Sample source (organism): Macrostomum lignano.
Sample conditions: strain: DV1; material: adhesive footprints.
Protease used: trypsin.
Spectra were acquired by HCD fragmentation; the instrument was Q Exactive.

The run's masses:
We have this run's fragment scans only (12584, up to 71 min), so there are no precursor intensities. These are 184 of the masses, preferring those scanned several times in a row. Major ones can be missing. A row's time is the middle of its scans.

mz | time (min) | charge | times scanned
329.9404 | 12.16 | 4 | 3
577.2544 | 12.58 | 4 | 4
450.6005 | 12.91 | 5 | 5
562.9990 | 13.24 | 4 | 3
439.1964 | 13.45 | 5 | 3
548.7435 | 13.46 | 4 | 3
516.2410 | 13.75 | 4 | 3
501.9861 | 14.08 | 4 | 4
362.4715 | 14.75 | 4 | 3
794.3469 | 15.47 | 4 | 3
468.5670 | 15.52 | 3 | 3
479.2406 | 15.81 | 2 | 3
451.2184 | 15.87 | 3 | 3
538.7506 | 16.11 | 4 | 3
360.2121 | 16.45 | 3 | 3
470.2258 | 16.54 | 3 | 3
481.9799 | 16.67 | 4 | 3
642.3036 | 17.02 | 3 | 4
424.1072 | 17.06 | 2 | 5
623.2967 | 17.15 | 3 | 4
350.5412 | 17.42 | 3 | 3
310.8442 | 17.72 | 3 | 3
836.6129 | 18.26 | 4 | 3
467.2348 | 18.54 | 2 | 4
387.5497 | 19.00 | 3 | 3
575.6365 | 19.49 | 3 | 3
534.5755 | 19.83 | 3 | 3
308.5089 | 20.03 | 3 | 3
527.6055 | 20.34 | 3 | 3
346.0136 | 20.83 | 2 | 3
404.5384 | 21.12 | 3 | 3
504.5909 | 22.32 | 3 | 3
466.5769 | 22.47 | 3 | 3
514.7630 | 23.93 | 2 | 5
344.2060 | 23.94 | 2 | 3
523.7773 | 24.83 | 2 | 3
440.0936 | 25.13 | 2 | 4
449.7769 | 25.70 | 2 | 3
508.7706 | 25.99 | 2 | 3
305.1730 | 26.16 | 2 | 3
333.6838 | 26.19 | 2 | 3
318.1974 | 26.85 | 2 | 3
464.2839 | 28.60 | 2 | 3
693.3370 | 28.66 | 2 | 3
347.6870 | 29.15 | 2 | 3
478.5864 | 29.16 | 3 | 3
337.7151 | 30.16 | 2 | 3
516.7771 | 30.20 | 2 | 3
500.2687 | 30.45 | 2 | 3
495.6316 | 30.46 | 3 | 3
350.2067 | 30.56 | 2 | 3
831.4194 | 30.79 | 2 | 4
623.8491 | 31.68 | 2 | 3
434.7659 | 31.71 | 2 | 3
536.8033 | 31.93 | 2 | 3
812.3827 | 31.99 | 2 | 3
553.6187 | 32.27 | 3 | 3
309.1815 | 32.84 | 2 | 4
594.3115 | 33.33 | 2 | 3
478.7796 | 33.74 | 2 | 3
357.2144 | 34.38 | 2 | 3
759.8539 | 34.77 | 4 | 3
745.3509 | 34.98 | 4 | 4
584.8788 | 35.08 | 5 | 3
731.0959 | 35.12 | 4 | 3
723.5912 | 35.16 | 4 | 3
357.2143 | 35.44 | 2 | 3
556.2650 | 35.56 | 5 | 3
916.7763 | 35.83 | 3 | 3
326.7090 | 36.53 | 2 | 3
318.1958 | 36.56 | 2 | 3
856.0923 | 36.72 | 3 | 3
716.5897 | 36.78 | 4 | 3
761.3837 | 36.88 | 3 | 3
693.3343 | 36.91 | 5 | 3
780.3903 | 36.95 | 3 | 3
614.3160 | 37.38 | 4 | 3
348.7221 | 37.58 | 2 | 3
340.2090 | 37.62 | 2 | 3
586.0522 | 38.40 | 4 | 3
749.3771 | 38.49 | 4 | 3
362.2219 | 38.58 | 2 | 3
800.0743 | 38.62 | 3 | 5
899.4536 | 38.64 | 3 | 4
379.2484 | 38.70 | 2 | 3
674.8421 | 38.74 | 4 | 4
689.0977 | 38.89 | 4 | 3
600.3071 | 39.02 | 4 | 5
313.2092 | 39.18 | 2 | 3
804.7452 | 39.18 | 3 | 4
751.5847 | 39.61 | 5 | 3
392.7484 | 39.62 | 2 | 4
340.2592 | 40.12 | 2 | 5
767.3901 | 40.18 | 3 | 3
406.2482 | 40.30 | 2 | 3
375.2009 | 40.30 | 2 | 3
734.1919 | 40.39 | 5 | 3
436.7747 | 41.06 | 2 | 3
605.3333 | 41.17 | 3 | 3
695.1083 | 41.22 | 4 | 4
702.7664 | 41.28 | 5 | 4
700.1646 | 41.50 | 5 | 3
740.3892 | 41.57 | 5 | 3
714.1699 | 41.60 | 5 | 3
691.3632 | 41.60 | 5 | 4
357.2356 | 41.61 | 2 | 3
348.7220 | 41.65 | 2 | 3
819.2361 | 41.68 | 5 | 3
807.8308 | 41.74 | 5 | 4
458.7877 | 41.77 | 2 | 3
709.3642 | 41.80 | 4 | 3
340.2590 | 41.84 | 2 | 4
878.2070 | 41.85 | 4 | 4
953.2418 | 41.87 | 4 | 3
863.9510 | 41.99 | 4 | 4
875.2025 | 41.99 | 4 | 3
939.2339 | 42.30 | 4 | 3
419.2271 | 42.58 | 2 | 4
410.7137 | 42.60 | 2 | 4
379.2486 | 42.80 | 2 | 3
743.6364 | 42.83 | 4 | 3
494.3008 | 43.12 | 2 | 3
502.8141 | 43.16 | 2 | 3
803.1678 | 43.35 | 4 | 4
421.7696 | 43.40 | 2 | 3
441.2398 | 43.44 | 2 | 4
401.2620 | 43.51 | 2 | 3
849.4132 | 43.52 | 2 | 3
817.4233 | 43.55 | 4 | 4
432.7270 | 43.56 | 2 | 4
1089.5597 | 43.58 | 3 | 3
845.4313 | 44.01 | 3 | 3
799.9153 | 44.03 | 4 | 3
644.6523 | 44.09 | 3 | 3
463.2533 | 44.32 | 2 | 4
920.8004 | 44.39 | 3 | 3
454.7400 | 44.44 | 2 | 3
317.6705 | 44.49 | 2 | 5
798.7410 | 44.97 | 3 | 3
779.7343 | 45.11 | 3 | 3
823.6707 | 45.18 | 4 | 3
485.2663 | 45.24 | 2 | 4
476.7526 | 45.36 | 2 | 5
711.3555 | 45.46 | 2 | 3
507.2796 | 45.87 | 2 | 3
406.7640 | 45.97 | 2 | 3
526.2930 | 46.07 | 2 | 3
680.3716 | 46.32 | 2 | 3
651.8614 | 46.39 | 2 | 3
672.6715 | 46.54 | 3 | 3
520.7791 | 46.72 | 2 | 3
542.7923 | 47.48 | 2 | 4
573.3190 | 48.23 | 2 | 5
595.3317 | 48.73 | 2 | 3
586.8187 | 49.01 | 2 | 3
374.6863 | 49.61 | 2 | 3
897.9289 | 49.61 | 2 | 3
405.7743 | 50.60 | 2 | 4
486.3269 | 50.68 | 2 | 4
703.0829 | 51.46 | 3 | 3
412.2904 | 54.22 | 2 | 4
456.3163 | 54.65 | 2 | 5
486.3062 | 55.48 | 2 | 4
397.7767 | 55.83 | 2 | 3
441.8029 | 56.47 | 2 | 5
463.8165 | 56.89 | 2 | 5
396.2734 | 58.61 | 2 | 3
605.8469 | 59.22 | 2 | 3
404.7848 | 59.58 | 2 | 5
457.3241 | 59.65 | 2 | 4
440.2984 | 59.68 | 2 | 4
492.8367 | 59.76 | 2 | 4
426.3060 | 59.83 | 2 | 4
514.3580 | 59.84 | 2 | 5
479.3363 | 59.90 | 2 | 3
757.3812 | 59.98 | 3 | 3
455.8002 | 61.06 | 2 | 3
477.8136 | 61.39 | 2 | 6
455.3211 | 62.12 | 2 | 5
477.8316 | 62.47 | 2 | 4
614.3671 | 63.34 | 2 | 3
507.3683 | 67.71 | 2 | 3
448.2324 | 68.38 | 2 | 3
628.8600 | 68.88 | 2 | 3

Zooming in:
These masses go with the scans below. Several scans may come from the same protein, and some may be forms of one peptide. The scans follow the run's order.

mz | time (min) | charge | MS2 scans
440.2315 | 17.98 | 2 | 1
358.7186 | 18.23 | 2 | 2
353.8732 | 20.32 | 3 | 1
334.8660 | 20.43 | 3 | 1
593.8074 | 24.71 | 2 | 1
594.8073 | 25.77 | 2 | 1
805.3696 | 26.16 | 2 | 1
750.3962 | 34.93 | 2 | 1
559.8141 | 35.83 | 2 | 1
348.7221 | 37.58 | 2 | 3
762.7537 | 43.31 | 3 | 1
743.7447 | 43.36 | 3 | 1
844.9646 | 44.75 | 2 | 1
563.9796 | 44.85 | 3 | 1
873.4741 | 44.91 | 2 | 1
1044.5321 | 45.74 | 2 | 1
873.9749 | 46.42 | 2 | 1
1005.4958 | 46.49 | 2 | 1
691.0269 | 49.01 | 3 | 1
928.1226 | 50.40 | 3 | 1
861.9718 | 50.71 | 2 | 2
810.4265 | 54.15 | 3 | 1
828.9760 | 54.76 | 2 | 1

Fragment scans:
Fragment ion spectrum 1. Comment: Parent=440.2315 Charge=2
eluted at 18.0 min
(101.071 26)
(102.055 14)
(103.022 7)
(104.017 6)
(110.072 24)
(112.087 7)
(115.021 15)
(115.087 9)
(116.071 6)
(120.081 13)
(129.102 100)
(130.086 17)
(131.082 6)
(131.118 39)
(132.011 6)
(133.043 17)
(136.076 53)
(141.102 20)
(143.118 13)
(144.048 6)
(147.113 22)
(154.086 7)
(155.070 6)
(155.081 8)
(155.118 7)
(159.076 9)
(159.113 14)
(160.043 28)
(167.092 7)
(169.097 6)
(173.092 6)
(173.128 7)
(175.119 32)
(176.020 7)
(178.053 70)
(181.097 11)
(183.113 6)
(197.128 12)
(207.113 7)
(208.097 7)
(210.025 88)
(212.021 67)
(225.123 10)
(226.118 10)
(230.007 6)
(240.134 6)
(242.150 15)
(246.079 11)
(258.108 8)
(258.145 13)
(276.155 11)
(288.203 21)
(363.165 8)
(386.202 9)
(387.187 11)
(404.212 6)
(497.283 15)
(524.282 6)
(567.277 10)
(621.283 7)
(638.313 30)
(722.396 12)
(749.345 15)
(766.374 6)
Annotation:
147.113 y1
276.155 y2
404.212 y3
567.277 y4
638.313 y5
766.374 y6
242.150 b2
129.102 y1-H2O
130.086 y1-NH3
258.145 y2-H2O
386.202 y3-H2O
387.187 y3-NH3
621.283 y5-NH3
749.345 y6-NH3
225.123 b2-NH3
363.165 internal QAY
101.071 Imm-Q
102.055 Imm-E
136.076 Imm-Y
Candidates:
#1 LQAYQEK [99%]
Source protein: Translation elongation factor EF1B beta/delta subunit guanine nucleotide exchange domain-containing protein (BOX15_Mlig005313g2, A0A267GLP4)

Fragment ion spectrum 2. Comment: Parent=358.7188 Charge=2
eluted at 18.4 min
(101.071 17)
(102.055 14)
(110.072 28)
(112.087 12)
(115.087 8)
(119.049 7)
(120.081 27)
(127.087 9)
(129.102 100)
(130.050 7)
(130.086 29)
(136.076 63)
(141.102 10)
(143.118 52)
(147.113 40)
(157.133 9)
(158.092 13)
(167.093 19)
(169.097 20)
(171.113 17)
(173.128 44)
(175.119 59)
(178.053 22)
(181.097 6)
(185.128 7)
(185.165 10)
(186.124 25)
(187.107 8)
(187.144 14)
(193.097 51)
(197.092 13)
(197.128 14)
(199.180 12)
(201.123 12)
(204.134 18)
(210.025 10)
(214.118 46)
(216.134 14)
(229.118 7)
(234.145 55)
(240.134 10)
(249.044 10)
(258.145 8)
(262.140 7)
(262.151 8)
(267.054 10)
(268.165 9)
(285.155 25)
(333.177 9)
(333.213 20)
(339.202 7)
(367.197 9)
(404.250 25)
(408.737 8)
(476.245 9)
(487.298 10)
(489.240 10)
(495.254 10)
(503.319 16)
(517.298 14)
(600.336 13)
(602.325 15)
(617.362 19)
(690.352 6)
Annotation:
147.113 y1
234.145 y2
333.213 y3
503.319 y5
617.362 y6
214.118 b2
285.155 b3
129.102 y1-H2O
130.086 y1-NH3
216.134 y2-H2O
600.336 y6-NH3
197.092 b2-NH3
367.197 b4-NH3
186.124 a2
Candidates:
#1 VNAVVSK [55%]
#2 VNVAVSK [35%]
The fragments do not clearly separate these candidates.

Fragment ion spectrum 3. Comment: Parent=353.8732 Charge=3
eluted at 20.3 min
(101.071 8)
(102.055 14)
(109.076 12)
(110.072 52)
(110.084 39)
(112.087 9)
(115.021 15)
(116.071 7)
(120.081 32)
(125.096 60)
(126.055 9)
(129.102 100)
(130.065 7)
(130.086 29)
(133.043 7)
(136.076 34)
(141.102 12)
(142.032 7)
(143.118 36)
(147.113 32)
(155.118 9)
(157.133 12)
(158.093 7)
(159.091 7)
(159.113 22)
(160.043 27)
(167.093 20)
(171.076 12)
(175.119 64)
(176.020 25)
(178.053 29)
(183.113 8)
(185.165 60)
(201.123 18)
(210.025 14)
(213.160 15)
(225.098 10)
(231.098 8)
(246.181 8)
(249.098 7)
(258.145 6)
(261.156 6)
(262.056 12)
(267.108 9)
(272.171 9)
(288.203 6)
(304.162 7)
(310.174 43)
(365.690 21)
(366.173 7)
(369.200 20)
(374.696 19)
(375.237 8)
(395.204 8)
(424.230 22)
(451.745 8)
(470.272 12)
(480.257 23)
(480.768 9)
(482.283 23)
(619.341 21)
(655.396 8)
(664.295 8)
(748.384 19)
Annotation:
175.119 y1
369.200 y2
482.283 y3
619.341 y4
310.174 y4^2
748.384 y5
374.696 y5^2
424.230 y6^2
480.768 y7^2
213.160 b2
158.093 y1-NH3
365.690 y5-H2O^2
185.165 a2
102.055 Imm-E
110.072 Imm-H
112.087 Imm-R-NH3
Candidates:
#1 VLVEHIH(cam)R [75%]
Source protein: Ribosomal protein L19 (A0A1I8I4W7), if the peptide is right

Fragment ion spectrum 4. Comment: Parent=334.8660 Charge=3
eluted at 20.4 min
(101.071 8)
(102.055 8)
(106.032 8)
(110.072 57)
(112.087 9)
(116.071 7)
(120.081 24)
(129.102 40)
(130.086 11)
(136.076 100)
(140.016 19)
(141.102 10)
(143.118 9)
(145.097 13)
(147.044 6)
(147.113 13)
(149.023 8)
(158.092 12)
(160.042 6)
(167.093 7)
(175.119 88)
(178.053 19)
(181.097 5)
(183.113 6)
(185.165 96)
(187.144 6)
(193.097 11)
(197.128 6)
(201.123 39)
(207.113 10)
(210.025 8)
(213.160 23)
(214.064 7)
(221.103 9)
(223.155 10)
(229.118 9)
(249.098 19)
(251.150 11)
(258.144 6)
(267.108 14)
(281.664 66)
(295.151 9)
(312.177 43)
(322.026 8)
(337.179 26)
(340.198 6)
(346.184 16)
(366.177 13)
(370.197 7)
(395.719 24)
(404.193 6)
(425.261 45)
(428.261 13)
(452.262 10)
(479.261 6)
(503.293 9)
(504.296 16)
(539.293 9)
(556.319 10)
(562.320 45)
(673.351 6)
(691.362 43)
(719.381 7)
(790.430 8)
Annotation:
175.119 y1
312.177 y2
425.261 y3
562.320 y4
281.664 y4^2
691.362 y5
346.184 y5^2
790.430 y6
395.719 y6^2
452.262 y7^2
213.160 b2
158.092 y1-NH3
295.151 y2-NH3
673.351 y5-H2O
337.179 y5-H2O^2
185.165 a2
201.123 internal VE-CO
223.155 internal HI-CO
229.118 internal VE
249.098 internal EH-H2O
251.150 internal HI
267.108 internal EH
366.177 internal VEH
479.261 internal LVEH
102.055 Imm-E
110.072 Imm-H
112.087 Imm-R-NH3
Candidates:
#1 VLVEHIHR [99%]
Source protein: Ribosomal protein L19 (A0A1I8I4W7)

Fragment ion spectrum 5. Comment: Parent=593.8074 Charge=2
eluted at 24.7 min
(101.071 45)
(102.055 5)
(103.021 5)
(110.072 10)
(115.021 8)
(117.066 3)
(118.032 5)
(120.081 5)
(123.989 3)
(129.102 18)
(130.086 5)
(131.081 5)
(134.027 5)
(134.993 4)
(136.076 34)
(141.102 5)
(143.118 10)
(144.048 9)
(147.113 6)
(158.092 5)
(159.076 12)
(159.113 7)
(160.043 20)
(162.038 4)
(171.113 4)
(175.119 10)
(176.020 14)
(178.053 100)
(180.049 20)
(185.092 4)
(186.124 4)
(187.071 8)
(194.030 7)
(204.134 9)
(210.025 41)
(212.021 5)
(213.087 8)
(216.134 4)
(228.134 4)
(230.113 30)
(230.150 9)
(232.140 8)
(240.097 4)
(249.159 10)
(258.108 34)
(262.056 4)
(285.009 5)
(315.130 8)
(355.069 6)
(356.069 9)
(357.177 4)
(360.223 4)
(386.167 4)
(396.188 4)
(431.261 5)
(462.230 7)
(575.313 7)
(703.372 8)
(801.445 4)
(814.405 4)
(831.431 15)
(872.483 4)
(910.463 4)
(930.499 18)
Annotation:
147.113 y1
204.134 y2
360.223 y4
431.261 y5
801.445 y8
872.483 y9
187.071 b2
315.130 b3
386.167 b4
129.102 y1-H2O
130.086 y1-NH3
186.124 y2-H2O
159.076 a2
101.071 Imm-Q
102.055 Imm-E
Candidates:
#1 DAQALQEAGVGK [90%]
Source protein: Annexin (A0A1I8J288)

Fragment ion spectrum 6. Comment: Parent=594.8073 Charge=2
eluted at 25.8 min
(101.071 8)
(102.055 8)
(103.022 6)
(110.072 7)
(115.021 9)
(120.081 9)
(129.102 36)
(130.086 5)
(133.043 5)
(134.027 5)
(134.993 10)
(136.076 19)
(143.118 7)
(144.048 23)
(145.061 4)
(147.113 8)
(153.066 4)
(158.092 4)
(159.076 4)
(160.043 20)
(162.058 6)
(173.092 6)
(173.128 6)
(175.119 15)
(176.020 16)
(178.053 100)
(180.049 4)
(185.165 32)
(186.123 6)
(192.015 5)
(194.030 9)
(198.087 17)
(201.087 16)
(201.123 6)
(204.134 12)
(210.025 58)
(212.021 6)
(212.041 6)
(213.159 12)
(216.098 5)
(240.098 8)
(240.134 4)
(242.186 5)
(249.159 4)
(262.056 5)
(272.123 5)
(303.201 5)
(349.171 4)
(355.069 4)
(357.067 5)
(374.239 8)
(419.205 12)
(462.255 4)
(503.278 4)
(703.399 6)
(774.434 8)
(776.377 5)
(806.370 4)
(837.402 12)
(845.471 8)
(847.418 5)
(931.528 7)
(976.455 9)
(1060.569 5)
Annotation:
147.113 y1
349.171 y3
462.255 y4
776.377 y7
847.418 y8
976.455 y9
213.159 b2
129.102 y1-H2O
130.086 y1-NH3
185.165 a2
101.071 Imm-Q
102.055 Imm-E
Candidates:
#1 LVEAADQLSDK [90%]
Source protein: SH3 domain-containing protein (BOX15_Mlig018154g1, A0A267GU25)

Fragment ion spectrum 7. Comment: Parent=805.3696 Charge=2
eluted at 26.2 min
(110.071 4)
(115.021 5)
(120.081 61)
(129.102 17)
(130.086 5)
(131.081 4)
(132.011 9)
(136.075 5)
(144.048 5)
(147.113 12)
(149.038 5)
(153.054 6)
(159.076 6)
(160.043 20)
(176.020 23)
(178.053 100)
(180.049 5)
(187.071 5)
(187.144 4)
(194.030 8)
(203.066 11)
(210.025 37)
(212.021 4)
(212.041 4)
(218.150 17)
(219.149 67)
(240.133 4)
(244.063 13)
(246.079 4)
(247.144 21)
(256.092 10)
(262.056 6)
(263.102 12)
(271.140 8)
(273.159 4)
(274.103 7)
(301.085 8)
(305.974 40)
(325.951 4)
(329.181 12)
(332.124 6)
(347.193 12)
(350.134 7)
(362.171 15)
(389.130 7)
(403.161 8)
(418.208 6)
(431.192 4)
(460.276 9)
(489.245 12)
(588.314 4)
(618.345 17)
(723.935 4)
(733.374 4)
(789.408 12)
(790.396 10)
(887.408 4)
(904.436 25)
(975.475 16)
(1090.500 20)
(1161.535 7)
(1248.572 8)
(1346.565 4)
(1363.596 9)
Annotation:
147.113 y1
218.150 y2
347.193 y3
460.276 y4
618.345 y6
733.374 y7
790.396 y8
904.436 y9
975.475 y10
1090.500 y11
1161.535 y12
1248.572 y13
1363.596 y14
247.144 b2
362.171 b3
129.102 y1-H2O
130.086 y1-NH3
329.181 y3-H2O
887.408 y9-NH3
1346.565 y14-NH3
431.192 b4-H2O
219.149 a2
131.081 internal SA-CO
159.076 internal SA
187.071 internal AD
203.066 internal DS
256.092 internal DSA-H2O
263.102 internal FD
274.103 internal DSA
332.124 internal FDS-H2O
350.134 internal FDS
389.130 internal DSAD
120.081 Imm-F
Candidates:
#1 VFDSADANGN(deam)GTIEAK [85%]
#2 VFDSADAN(deam)GNGTIEAK [10%]
The fragments leave the site open.
Source protein: EF-hand domain-containing protein (BOX15_Mlig030782g1, A0A267H1V9)

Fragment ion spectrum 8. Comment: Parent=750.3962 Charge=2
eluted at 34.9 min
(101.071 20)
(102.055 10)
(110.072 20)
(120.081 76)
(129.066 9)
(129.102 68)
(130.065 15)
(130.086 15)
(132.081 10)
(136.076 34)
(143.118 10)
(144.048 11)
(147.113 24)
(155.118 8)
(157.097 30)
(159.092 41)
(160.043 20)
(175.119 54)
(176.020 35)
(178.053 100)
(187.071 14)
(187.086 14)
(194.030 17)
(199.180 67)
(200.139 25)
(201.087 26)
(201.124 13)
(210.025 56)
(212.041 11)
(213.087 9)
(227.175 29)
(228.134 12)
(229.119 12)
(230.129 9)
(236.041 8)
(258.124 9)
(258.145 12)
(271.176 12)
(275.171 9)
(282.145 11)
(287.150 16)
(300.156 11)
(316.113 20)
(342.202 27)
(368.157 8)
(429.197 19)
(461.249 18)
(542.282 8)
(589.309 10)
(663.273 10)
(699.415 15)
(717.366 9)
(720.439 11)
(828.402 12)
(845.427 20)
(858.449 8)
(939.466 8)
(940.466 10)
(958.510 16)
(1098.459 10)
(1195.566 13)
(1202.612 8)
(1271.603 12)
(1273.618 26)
Annotation:
147.113 y1
275.171 y2
461.249 y3
589.309 y4
717.366 y5
845.427 y6
958.510 y7
1273.618 y10
227.175 b2
342.202 b3
542.282 b5
129.102 y1-H2O
130.086 y1-NH3
258.145 y2-NH3
828.402 y6-NH3
199.180 a2
300.156 internal LDA
316.113 internal DAE
429.197 internal LDAE
101.071 Imm-Q
102.055 Imm-E
159.092 Imm-W
Candidates:
#1 LLDAEIQQQWQK [99%]
Source protein: Cilia- and flagella-associated protein 53 (BOX15_Mlig024162g3, A0A267DJG8)

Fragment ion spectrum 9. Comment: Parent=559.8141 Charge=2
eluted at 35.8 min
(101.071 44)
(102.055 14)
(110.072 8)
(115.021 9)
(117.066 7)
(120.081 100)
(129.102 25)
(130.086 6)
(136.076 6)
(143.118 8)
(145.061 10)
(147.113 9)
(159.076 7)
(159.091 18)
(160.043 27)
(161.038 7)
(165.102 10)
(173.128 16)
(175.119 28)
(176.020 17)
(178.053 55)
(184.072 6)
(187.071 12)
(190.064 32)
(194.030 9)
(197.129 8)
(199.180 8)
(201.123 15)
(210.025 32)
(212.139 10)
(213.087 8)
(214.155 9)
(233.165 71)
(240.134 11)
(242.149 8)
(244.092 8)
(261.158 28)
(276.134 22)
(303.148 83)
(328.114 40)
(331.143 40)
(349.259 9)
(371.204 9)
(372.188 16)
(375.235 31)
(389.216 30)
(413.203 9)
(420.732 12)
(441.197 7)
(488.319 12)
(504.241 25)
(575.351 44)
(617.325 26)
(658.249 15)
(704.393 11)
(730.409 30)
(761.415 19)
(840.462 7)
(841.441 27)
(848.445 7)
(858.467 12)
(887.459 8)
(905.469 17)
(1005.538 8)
Annotation:
147.113 y1
504.241 y4
617.325 y5
1005.538 y8
261.158 b2
389.216 b3
730.409 b6
858.467 b7
129.102 y1-H2O
130.086 y1-NH3
420.732 y7-H2O^2
371.204 b3-H2O
372.188 b3-NH3
840.462 b7-H2O
841.441 b7-NH3
233.165 a2
101.071 Imm-Q
120.081 Imm-F
Candidates:
#1 IFQLLDQNK [99%]
Source protein: EF-hand domain-containing protein (BOX15_Mlig030782g1, A0A267H1V9)

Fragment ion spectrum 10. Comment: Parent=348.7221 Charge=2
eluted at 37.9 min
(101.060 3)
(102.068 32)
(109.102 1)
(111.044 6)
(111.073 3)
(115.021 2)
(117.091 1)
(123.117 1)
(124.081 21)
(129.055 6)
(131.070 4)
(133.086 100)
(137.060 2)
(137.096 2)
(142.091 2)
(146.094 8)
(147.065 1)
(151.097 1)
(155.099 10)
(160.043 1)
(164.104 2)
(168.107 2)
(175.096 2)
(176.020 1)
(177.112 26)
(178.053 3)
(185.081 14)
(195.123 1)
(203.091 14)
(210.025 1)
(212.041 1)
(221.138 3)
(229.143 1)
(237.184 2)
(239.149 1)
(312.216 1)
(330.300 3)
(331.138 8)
Annotation: -
Candidates: no confident match

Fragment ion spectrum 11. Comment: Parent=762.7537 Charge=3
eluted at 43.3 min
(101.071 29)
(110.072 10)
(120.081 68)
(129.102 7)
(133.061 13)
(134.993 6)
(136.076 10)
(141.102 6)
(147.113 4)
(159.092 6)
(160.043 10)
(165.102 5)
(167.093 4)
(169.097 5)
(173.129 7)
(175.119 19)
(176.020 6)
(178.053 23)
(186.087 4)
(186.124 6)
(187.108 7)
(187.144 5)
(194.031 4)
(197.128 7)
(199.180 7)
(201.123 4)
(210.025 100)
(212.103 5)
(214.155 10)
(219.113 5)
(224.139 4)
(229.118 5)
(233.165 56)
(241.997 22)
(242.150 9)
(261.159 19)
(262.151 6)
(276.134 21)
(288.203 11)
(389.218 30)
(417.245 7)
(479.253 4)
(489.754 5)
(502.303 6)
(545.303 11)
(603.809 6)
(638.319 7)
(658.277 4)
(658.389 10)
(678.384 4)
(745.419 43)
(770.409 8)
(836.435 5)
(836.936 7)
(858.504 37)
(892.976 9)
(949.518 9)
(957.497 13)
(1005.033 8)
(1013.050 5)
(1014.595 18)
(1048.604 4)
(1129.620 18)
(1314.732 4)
Relative to scan 9, this peptide measures about 1167.63 Da heavier. Recurring here: that scan's b2 and b3. Shifted by that mass: that scan's y1 to 1314.732 (y11 here).
Annotation:
175.119 y1
288.203 y2
417.245 y3
545.303 y4
658.389 y5
745.419 y6
858.504 y7
1014.595 y9
1129.620 y10
1314.732 y11
836.435 y14^2
892.976 y15^2
949.518 y16^2
261.159 b2
389.218 b3
502.303 b4
770.409 y13-NH3^2
1005.033 y17-NH3^2
233.165 a2
173.129 internal IS-CO
201.123 internal IS
214.155 internal QL-CO
229.118 internal LD
242.150 internal QL
276.134 internal FQ
101.071 Imm-Q
120.081 Imm-F
836.936 y14^2 isotope
Candidates:
#1 IFQLLDQNK(cam)DGVISLQELR [75%]
#2 IFQLLD(cam)QNKDGVISLQELR [10%]
The fragments leave the site open.
Source protein: EF-hand domain-containing protein (BOX15_Mlig030782g1, A0A267H1V9)

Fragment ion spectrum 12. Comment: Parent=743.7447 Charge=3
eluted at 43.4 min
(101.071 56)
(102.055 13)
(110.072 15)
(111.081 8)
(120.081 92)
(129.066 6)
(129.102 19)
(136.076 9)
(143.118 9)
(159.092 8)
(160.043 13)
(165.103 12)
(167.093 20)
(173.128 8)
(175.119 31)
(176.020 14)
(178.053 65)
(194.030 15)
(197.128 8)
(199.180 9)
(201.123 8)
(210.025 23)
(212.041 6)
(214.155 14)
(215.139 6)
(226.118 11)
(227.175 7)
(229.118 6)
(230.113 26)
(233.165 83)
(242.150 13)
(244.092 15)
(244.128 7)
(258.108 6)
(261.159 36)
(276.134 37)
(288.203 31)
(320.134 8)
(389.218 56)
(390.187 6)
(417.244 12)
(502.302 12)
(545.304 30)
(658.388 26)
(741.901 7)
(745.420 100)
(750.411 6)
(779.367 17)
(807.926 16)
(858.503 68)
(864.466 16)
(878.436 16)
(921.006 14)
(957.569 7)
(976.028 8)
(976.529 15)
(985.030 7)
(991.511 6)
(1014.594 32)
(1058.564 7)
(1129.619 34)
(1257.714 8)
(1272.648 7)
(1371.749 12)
Against scan 9, this peptide measures about 1110.60 Da heavier. Shared peaks include scan 9's b2 and b3. Shifted by that mass: scan 9's y1 to 1257.714 (y11 here).
Annotation:
175.119 y1
288.203 y2
417.244 y3
545.304 y4
658.388 y5
745.420 y6
858.503 y7
957.569 y8
1014.594 y9
1129.619 y10
1257.714 y11
750.411 y13^2
807.926 y14^2
864.466 y15^2
921.006 y16^2
985.030 y17^2
1058.564 y18^2
261.159 b2
389.218 b3
502.302 b4
1272.648 b11
741.901 y13-NH3^2
976.028 y17-H2O^2
976.529 y17-NH3^2
233.165 a2
173.128 internal IS-CO
199.180 internal LL-CO
201.123 internal IS
214.155 internal QL-CO
227.175 internal LL
229.118 internal LD
230.113 internal QE-CO
242.150 internal QL
244.092 internal DQ
244.128 internal KD
258.108 internal QE
276.134 internal FQ
101.071 Imm-Q
102.055 Imm-E
120.081 Imm-F
Candidates:
#1 IFQLLDQNKDGVISLQELR [99%]
Source protein: EF-hand domain-containing protein (BOX15_Mlig030782g1, A0A267H1V9)

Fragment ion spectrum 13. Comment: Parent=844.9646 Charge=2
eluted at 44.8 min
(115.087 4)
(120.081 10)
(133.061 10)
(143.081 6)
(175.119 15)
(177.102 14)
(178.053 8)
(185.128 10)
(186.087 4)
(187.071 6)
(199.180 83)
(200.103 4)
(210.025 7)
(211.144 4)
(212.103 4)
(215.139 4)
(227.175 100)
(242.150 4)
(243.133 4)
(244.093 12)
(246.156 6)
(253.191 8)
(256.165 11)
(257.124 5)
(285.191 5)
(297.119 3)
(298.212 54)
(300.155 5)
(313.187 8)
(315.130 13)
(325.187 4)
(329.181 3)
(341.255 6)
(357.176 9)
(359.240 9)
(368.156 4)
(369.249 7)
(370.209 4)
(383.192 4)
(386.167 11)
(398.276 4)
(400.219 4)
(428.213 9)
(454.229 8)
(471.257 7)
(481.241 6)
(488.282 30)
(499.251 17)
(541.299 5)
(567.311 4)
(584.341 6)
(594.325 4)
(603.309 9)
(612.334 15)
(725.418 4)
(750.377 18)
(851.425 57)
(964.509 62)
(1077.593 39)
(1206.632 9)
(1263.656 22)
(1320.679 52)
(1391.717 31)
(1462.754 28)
Annotation:
175.119 y1
246.156 y2
359.240 y3
488.282 y4
603.309 y5
750.377 y6
851.425 y7
964.509 y8
1077.593 y9
1206.632 y10
1263.656 y11
1320.679 y12
1391.717 y13
1462.754 y14
227.175 b2
298.212 b3
369.249 b4
612.334 b7
725.418 b8
471.257 y4-NH3
594.325 b7-H2O
199.180 a2
341.255 a4
584.341 a7
115.087 internal AA-CO
143.081 internal AA
185.128 internal LA
186.087 internal AGG
187.071 internal GE
200.103 internal AAG
215.139 internal IT
243.133 internal EI
244.093 internal GGE
256.165 internal LAA
257.124 internal AAGG
300.155 internal GEI
313.187 internal LAAG
315.130 internal AGGE
357.176 internal GGEI
120.081 Imm-F
Candidates:
#1 LLAAGGEIITFDELAR [99%]
Source protein: Ribosomal_L18e/L15P domain-containing protein (A0A1I8I563)

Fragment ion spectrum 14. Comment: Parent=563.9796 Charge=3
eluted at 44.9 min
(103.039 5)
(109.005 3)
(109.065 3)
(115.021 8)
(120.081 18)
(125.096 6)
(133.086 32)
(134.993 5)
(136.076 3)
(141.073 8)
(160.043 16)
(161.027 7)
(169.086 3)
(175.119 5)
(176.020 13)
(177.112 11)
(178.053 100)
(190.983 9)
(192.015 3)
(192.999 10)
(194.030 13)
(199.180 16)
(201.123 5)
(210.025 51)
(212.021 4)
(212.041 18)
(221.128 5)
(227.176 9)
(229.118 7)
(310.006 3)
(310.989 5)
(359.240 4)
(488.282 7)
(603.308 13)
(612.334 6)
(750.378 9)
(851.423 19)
Annotation:
175.119 y1
359.240 y3
488.282 y4
603.308 y5
750.378 y6
851.423 y7
227.176 b2
612.334 b7
199.180 a2
120.081 Imm-F
Candidates:
#1 LLAAGGEIITFDELAR as its M+1 isotope [99%]
Source protein: Ribosomal_L18e/L15P domain-containing protein (A0A1I8I563)

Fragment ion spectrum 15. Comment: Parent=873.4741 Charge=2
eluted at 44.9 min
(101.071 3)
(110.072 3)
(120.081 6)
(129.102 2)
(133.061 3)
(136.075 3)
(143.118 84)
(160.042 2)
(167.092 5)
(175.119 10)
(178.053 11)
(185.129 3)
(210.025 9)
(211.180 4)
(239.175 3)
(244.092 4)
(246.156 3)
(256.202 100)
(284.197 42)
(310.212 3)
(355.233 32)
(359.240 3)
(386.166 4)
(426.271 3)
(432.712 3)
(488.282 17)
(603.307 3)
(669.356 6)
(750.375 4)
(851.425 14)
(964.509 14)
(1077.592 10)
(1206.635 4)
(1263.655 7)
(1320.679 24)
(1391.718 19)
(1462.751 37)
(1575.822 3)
Against scan 13, this peptide measures about 57.02 Da heavier. The peaks in common include that scan's y7, y8, y9, y10, y11, y12, y13 and y14. Shifted by that mass: scan 13's b2 to 284.197, b3 to 355.233, b4 to 426.271, b7 to 669.356.
Annotation:
175.119 y1
246.156 y2
359.240 y3
488.282 y4
603.307 y5
750.375 y6
851.425 y7
964.509 y8
1077.592 y9
1206.635 y10
1263.655 y11
1320.679 y12
1391.718 y13
1462.751 y14
1575.822 y15
284.197 b2
355.233 b3
426.271 b4
669.356 b7
143.118 a1
256.202 a2
185.129 internal LA
244.092 internal GGE
120.081 Imm-F
Candidates:
#1 (cam)-LLAAGGEIITFDELAR [75%]
Source protein: Ribosomal_L18e/L15P domain-containing protein (A0A1I8I563), if the peptide is right

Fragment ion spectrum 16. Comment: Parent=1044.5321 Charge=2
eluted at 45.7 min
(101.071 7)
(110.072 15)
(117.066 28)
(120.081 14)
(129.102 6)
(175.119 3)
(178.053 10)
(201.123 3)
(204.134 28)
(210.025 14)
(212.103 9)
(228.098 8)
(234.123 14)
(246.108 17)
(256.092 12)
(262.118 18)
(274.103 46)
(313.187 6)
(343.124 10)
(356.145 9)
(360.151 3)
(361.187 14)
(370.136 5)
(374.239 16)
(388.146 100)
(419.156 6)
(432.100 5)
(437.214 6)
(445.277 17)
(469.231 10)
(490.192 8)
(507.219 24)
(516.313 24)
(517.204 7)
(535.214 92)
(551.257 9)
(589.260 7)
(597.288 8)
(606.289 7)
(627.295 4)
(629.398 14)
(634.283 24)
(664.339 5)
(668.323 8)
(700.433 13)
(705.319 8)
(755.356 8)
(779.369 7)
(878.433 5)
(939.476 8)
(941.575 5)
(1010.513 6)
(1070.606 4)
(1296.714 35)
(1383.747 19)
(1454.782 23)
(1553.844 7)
Annotation:
204.134 y2
374.239 y4
445.277 y5
516.313 y6
629.398 y7
700.433 y8
941.575 y10
1296.714 y13
1383.747 y14
1454.782 y15
1553.844 y16
274.103 b2
388.146 b3
535.214 b4
634.283 b5
705.319 b6
129.102 y1-H2O
256.092 b2-H2O
370.136 b3-H2O
517.204 b4-H2O
117.066 a1
246.108 a2
360.151 a3
507.219 a4
606.289 a5
234.123 internal NF-CO
262.118 internal NF
313.187 internal LQA
356.145 internal PEE
361.187 internal NFV
469.231 internal PEEL
597.288 internal PEELQ
668.323 internal PEELQA
101.071 Imm-Q
120.081 Imm-F
Candidates:
#1 (cam)-SENFVASPEELQALAAGIGK [65%]
#2 SE(cam)NFVASPEELQALAAGIGK [5%]
The fragments leave the site open.
Source protein: Profilin (BOX15_Mlig021957g1, A0A267E4Y7), if the peptide is right

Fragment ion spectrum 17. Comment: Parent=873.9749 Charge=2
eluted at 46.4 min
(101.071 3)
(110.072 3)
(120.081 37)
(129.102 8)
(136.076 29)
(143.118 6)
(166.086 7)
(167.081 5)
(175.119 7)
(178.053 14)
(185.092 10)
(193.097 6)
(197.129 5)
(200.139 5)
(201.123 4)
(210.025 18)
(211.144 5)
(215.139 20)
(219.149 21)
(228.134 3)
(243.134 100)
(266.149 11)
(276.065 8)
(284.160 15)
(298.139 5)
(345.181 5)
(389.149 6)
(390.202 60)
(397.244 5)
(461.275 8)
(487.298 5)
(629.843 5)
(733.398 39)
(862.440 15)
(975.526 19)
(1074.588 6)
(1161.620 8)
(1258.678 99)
Annotation:
175.119 y1
733.398 y7
862.440 y8
975.526 y9
1074.588 y10
1161.620 y11
1258.678 y12
629.843 y12^2
243.134 b2
390.202 b3
215.139 a2
167.081 internal PS-H2O
185.092 internal PS
197.129 internal VP
228.134 internal GIG
266.149 internal VPS-H2O
284.160 internal VPS
397.244 internal PSVI
120.081 Imm-F
Candidates:
#1 LEFVPSVIEPSFGIGR [99%]
Source protein: glycine--tRNA ligase (BOX15_Mlig022038g1, A0A267GX22)

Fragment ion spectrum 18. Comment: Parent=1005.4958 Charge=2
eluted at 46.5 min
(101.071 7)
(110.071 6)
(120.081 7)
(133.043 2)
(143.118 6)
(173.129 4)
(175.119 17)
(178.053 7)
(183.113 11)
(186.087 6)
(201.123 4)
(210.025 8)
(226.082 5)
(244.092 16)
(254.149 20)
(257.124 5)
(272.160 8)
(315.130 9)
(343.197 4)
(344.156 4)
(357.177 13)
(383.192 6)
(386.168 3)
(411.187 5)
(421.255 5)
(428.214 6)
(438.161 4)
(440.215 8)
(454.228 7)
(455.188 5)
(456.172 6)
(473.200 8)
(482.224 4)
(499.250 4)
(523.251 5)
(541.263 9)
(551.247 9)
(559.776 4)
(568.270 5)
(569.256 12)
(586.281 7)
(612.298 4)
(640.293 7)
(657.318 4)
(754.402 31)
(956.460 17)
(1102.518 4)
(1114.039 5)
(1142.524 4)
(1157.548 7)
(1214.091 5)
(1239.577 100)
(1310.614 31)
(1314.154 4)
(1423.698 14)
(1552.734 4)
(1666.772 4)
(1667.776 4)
Annotation:
175.119 y1
421.255 y3
754.402 y5
956.460 y7
1142.524 y9
1239.577 y10
1310.614 y11
1423.698 y12
1552.734 y13
1666.772 y14
201.123 b2
272.160 b3
343.197 b4
586.281 b6
183.113 b2-H2O
254.149 b3-H2O
440.215 b5-NH3
568.270 b6-H2O
569.256 b6-NH3
173.129 a2
186.087 internal AN
226.082 internal NE-H2O
244.092 internal NE
257.124 internal AAN
315.130 internal ANE
344.156 internal SAAN
357.177 internal NEL
386.168 internal AANE
428.214 internal ANEL
120.081 Imm-F
1667.776 y14 isotope
Candidates:
#1 LSAANELAPADSDWFFVR as its M+1 isotope [99%]
Source protein: Small ribosomal subunit protein eS19 (A0A1I8GDP5)

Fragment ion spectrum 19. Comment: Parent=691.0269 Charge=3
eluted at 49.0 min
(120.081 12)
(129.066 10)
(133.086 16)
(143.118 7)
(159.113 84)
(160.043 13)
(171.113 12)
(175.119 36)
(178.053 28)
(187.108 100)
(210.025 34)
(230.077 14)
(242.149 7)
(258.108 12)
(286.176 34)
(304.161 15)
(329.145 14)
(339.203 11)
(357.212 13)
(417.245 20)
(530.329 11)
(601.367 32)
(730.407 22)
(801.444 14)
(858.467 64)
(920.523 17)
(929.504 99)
Annotation:
175.119 y1
304.161 y2
417.245 y3
530.329 y4
601.367 y5
730.407 y6
801.444 y7
858.467 y8
929.504 y9
187.108 b2
286.176 b3
357.212 b4
339.203 b4-H2O
159.113 a2
129.066 internal AG
143.118 internal VA-CO
171.113 internal VA
230.077 internal ND
242.149 internal VAA
258.108 internal AAD
329.145 internal NDV
Candidates:
#1 SVVAADSLANDVAGAEALLER [99%]
Source protein: SH3 domain-containing protein (BOX15_Mlig018154g1, A0A267GU25)

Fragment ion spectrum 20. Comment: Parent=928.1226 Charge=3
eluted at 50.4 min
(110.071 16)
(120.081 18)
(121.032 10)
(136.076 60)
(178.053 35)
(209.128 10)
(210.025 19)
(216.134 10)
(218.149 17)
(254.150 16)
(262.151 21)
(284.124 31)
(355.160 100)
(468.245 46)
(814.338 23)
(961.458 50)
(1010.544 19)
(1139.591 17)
Annotation:
218.149 y2
1010.544 y10
1139.591 y11
284.124 b3
355.160 b4
468.245 b5
120.081 Imm-F
136.076 Imm-Y
Candidates:
#1 DPAAIPWDASGAEYVVESTGVFTTVAK as its M+1 isotope [60%]
Source protein: Uncharacterized protein (BOX15_Mlig029440g2, A0A267F303), if the peptide is right

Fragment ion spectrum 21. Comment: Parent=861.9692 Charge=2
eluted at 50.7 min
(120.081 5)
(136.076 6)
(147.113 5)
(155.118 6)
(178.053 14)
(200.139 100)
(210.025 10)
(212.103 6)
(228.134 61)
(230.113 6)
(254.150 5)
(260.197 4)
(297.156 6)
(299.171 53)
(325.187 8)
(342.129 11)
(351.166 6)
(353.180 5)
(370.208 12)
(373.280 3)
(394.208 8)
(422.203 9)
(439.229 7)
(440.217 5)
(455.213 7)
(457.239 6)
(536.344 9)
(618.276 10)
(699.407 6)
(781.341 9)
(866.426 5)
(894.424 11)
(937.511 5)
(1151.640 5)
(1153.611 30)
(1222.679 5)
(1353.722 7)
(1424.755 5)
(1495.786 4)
Annotation:
147.113 y1
260.197 y2
373.280 y3
536.344 y4
699.407 y5
1153.611 y9
1353.722 y11
1424.755 y12
228.134 b2
299.171 b3
370.208 b4
457.239 b5
439.229 b5-H2O
200.139 a2
212.103 internal AAS-H2O
230.113 internal AAS
342.129 internal PED
440.217 internal LYY
455.213 internal LPED
618.276 internal PEDLY
781.341 internal PEDLYY
136.076 Imm-Y
Candidates:
#1 (cam)-GLAASLPEDLYYLIK [70%]
Source protein: Small ribosomal subunit protein uS15 (BOX15_Mlig026977g1, A0A267FJ56), if the peptide is right

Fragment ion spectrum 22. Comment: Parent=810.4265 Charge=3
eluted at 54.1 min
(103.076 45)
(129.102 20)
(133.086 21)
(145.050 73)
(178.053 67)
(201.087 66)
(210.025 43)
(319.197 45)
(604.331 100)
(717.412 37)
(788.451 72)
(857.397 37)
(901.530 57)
Annotation:
319.197 y3
604.331 y6
717.412 y7
788.451 y8
901.530 y9
201.087 b2
857.397 b9
129.102 y1-H2O
Candidates:
#1 AEVSDVANAVLDGADVLALGVETAK as its M+2 isotope [90%]
Source protein: Pyruvate kinase (A0A1I8GIZ3)

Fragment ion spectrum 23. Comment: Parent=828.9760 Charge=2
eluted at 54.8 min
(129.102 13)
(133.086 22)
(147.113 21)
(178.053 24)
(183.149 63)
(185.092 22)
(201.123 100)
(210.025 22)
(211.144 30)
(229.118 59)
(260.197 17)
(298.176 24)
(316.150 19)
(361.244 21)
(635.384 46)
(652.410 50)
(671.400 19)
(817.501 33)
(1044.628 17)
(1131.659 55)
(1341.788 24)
Annotation:
147.113 y1
260.197 y2
361.244 y3
817.501 y7
1044.628 y9
1131.659 y10
1341.788 y12
671.400 y12^2
229.118 b2
316.150 b3
129.102 y1-H2O
201.123 a2
183.149 internal PL-CO
185.092 internal SP
211.144 internal PL
298.176 internal ISP
Candidates:
#1 DISPLSNLTELLTLK [99%]
Source protein: Leucine-rich repeat-containing protein 23 (BOX15_Mlig021015g3, A0A267DQZ9)

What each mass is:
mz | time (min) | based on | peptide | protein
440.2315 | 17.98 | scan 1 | LQAYQEK | Translation elongation factor EF1B beta/delta subunit guanine nucleotide exchange domain-containing protein (A0A267GLP4)
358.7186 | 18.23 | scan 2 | VNAVVSK (uncertain) | -
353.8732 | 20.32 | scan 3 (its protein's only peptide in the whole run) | VLVEHIH(cam)R (uncertain) | Ribosomal protein L19 (A0A1I8I4W7), if the peptide is right (rests on one peptide)
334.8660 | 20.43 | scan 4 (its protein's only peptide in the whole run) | VLVEHIHR | Ribosomal protein L19 (A0A1I8I4W7) (rests on one peptide)
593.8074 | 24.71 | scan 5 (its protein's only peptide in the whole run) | DAQALQEAGVGK | Annexin (A0A1I8J288) (rests on one peptide)
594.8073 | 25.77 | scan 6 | LVEAADQLSDK | SH3 domain-containing protein (A0A267GU25)
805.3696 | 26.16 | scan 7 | VFDSADANGN(deam)GTIEAK (site uncertain) | EF-hand domain-containing protein (A0A267H1V9)
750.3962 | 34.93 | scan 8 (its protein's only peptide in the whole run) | LLDAEIQQQWQK | Cilia- and flagella-associated protein 53 (A0A267DJG8) (rests on one peptide)
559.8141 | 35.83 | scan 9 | IFQLLDQNK | EF-hand domain-containing protein (A0A267H1V9)
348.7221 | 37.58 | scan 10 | likely an ethoxylated polymer, in a series with steps of C2H4O | -
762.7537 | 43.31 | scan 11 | IFQLLDQNK(cam)DGVISLQELR (site uncertain) | EF-hand domain-containing protein (A0A267H1V9)
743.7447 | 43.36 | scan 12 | IFQLLDQNKDGVISLQELR | EF-hand domain-containing protein (A0A267H1V9)
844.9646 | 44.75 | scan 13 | LLAAGGEIITFDELAR | Ribosomal_L18e/L15P domain-containing protein (A0A1I8I563)
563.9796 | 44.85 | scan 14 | LLAAGGEIITFDELAR as its M+1 isotope | Ribosomal_L18e/L15P domain-containing protein (A0A1I8I563)
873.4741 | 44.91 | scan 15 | (cam)-LLAAGGEIITFDELAR (uncertain) | Ribosomal_L18e/L15P domain-containing protein (A0A1I8I563), if the peptide is right
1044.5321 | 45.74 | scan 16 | (cam)-SENFVASPEELQALAAGIGK (uncertain) | Profilin (A0A267E4Y7), if the peptide is right
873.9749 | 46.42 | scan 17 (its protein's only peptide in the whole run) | LEFVPSVIEPSFGIGR | glycine--tRNA ligase (A0A267GX22) (rests on one peptide)
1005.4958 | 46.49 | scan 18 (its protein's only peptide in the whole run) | LSAANELAPADSDWFFVR as its M+1 isotope | Small ribosomal subunit protein eS19 (A0A1I8GDP5) (rests on one peptide)
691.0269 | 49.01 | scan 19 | SVVAADSLANDVAGAEALLER | SH3 domain-containing protein (A0A267GU25)
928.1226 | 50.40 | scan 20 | DPAAIPWDASGAEYVVESTGVFTTVAK as its M+1 isotope (uncertain) | Uncharacterized protein (A0A267F303), if the peptide is right
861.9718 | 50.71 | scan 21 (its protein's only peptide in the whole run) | (cam)-GLAASLPEDLYYLIK (uncertain) | Small ribosomal subunit protein uS15 (A0A267FJ56), if the peptide is right (rests on one peptide)
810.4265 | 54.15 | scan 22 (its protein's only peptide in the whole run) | AEVSDVANAVLDGADVLALGVETAK as its M+2 isotope | Pyruvate kinase (A0A1I8GIZ3) (rests on one peptide)
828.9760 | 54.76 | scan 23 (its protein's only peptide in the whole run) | DISPLSNLTELLTLK | Leucine-rich repeat-containing protein 23 (A0A267DQZ9) (rests on one peptide)

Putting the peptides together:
- Scans 6 and 19: 2 peptides of SH3 domain-containing protein (BOX15_Mlig018154g1, A0A267GU25). These scans cover residues 321-331 and 389-409 of its 2416 residues.
- Scans 7, 9, 11 and 12: 3 peptides of EF-hand domain-containing protein (BOX15_Mlig030782g1, A0A267H1V9). These scans cover residues 12-27 and 87-105 of its 153 residues.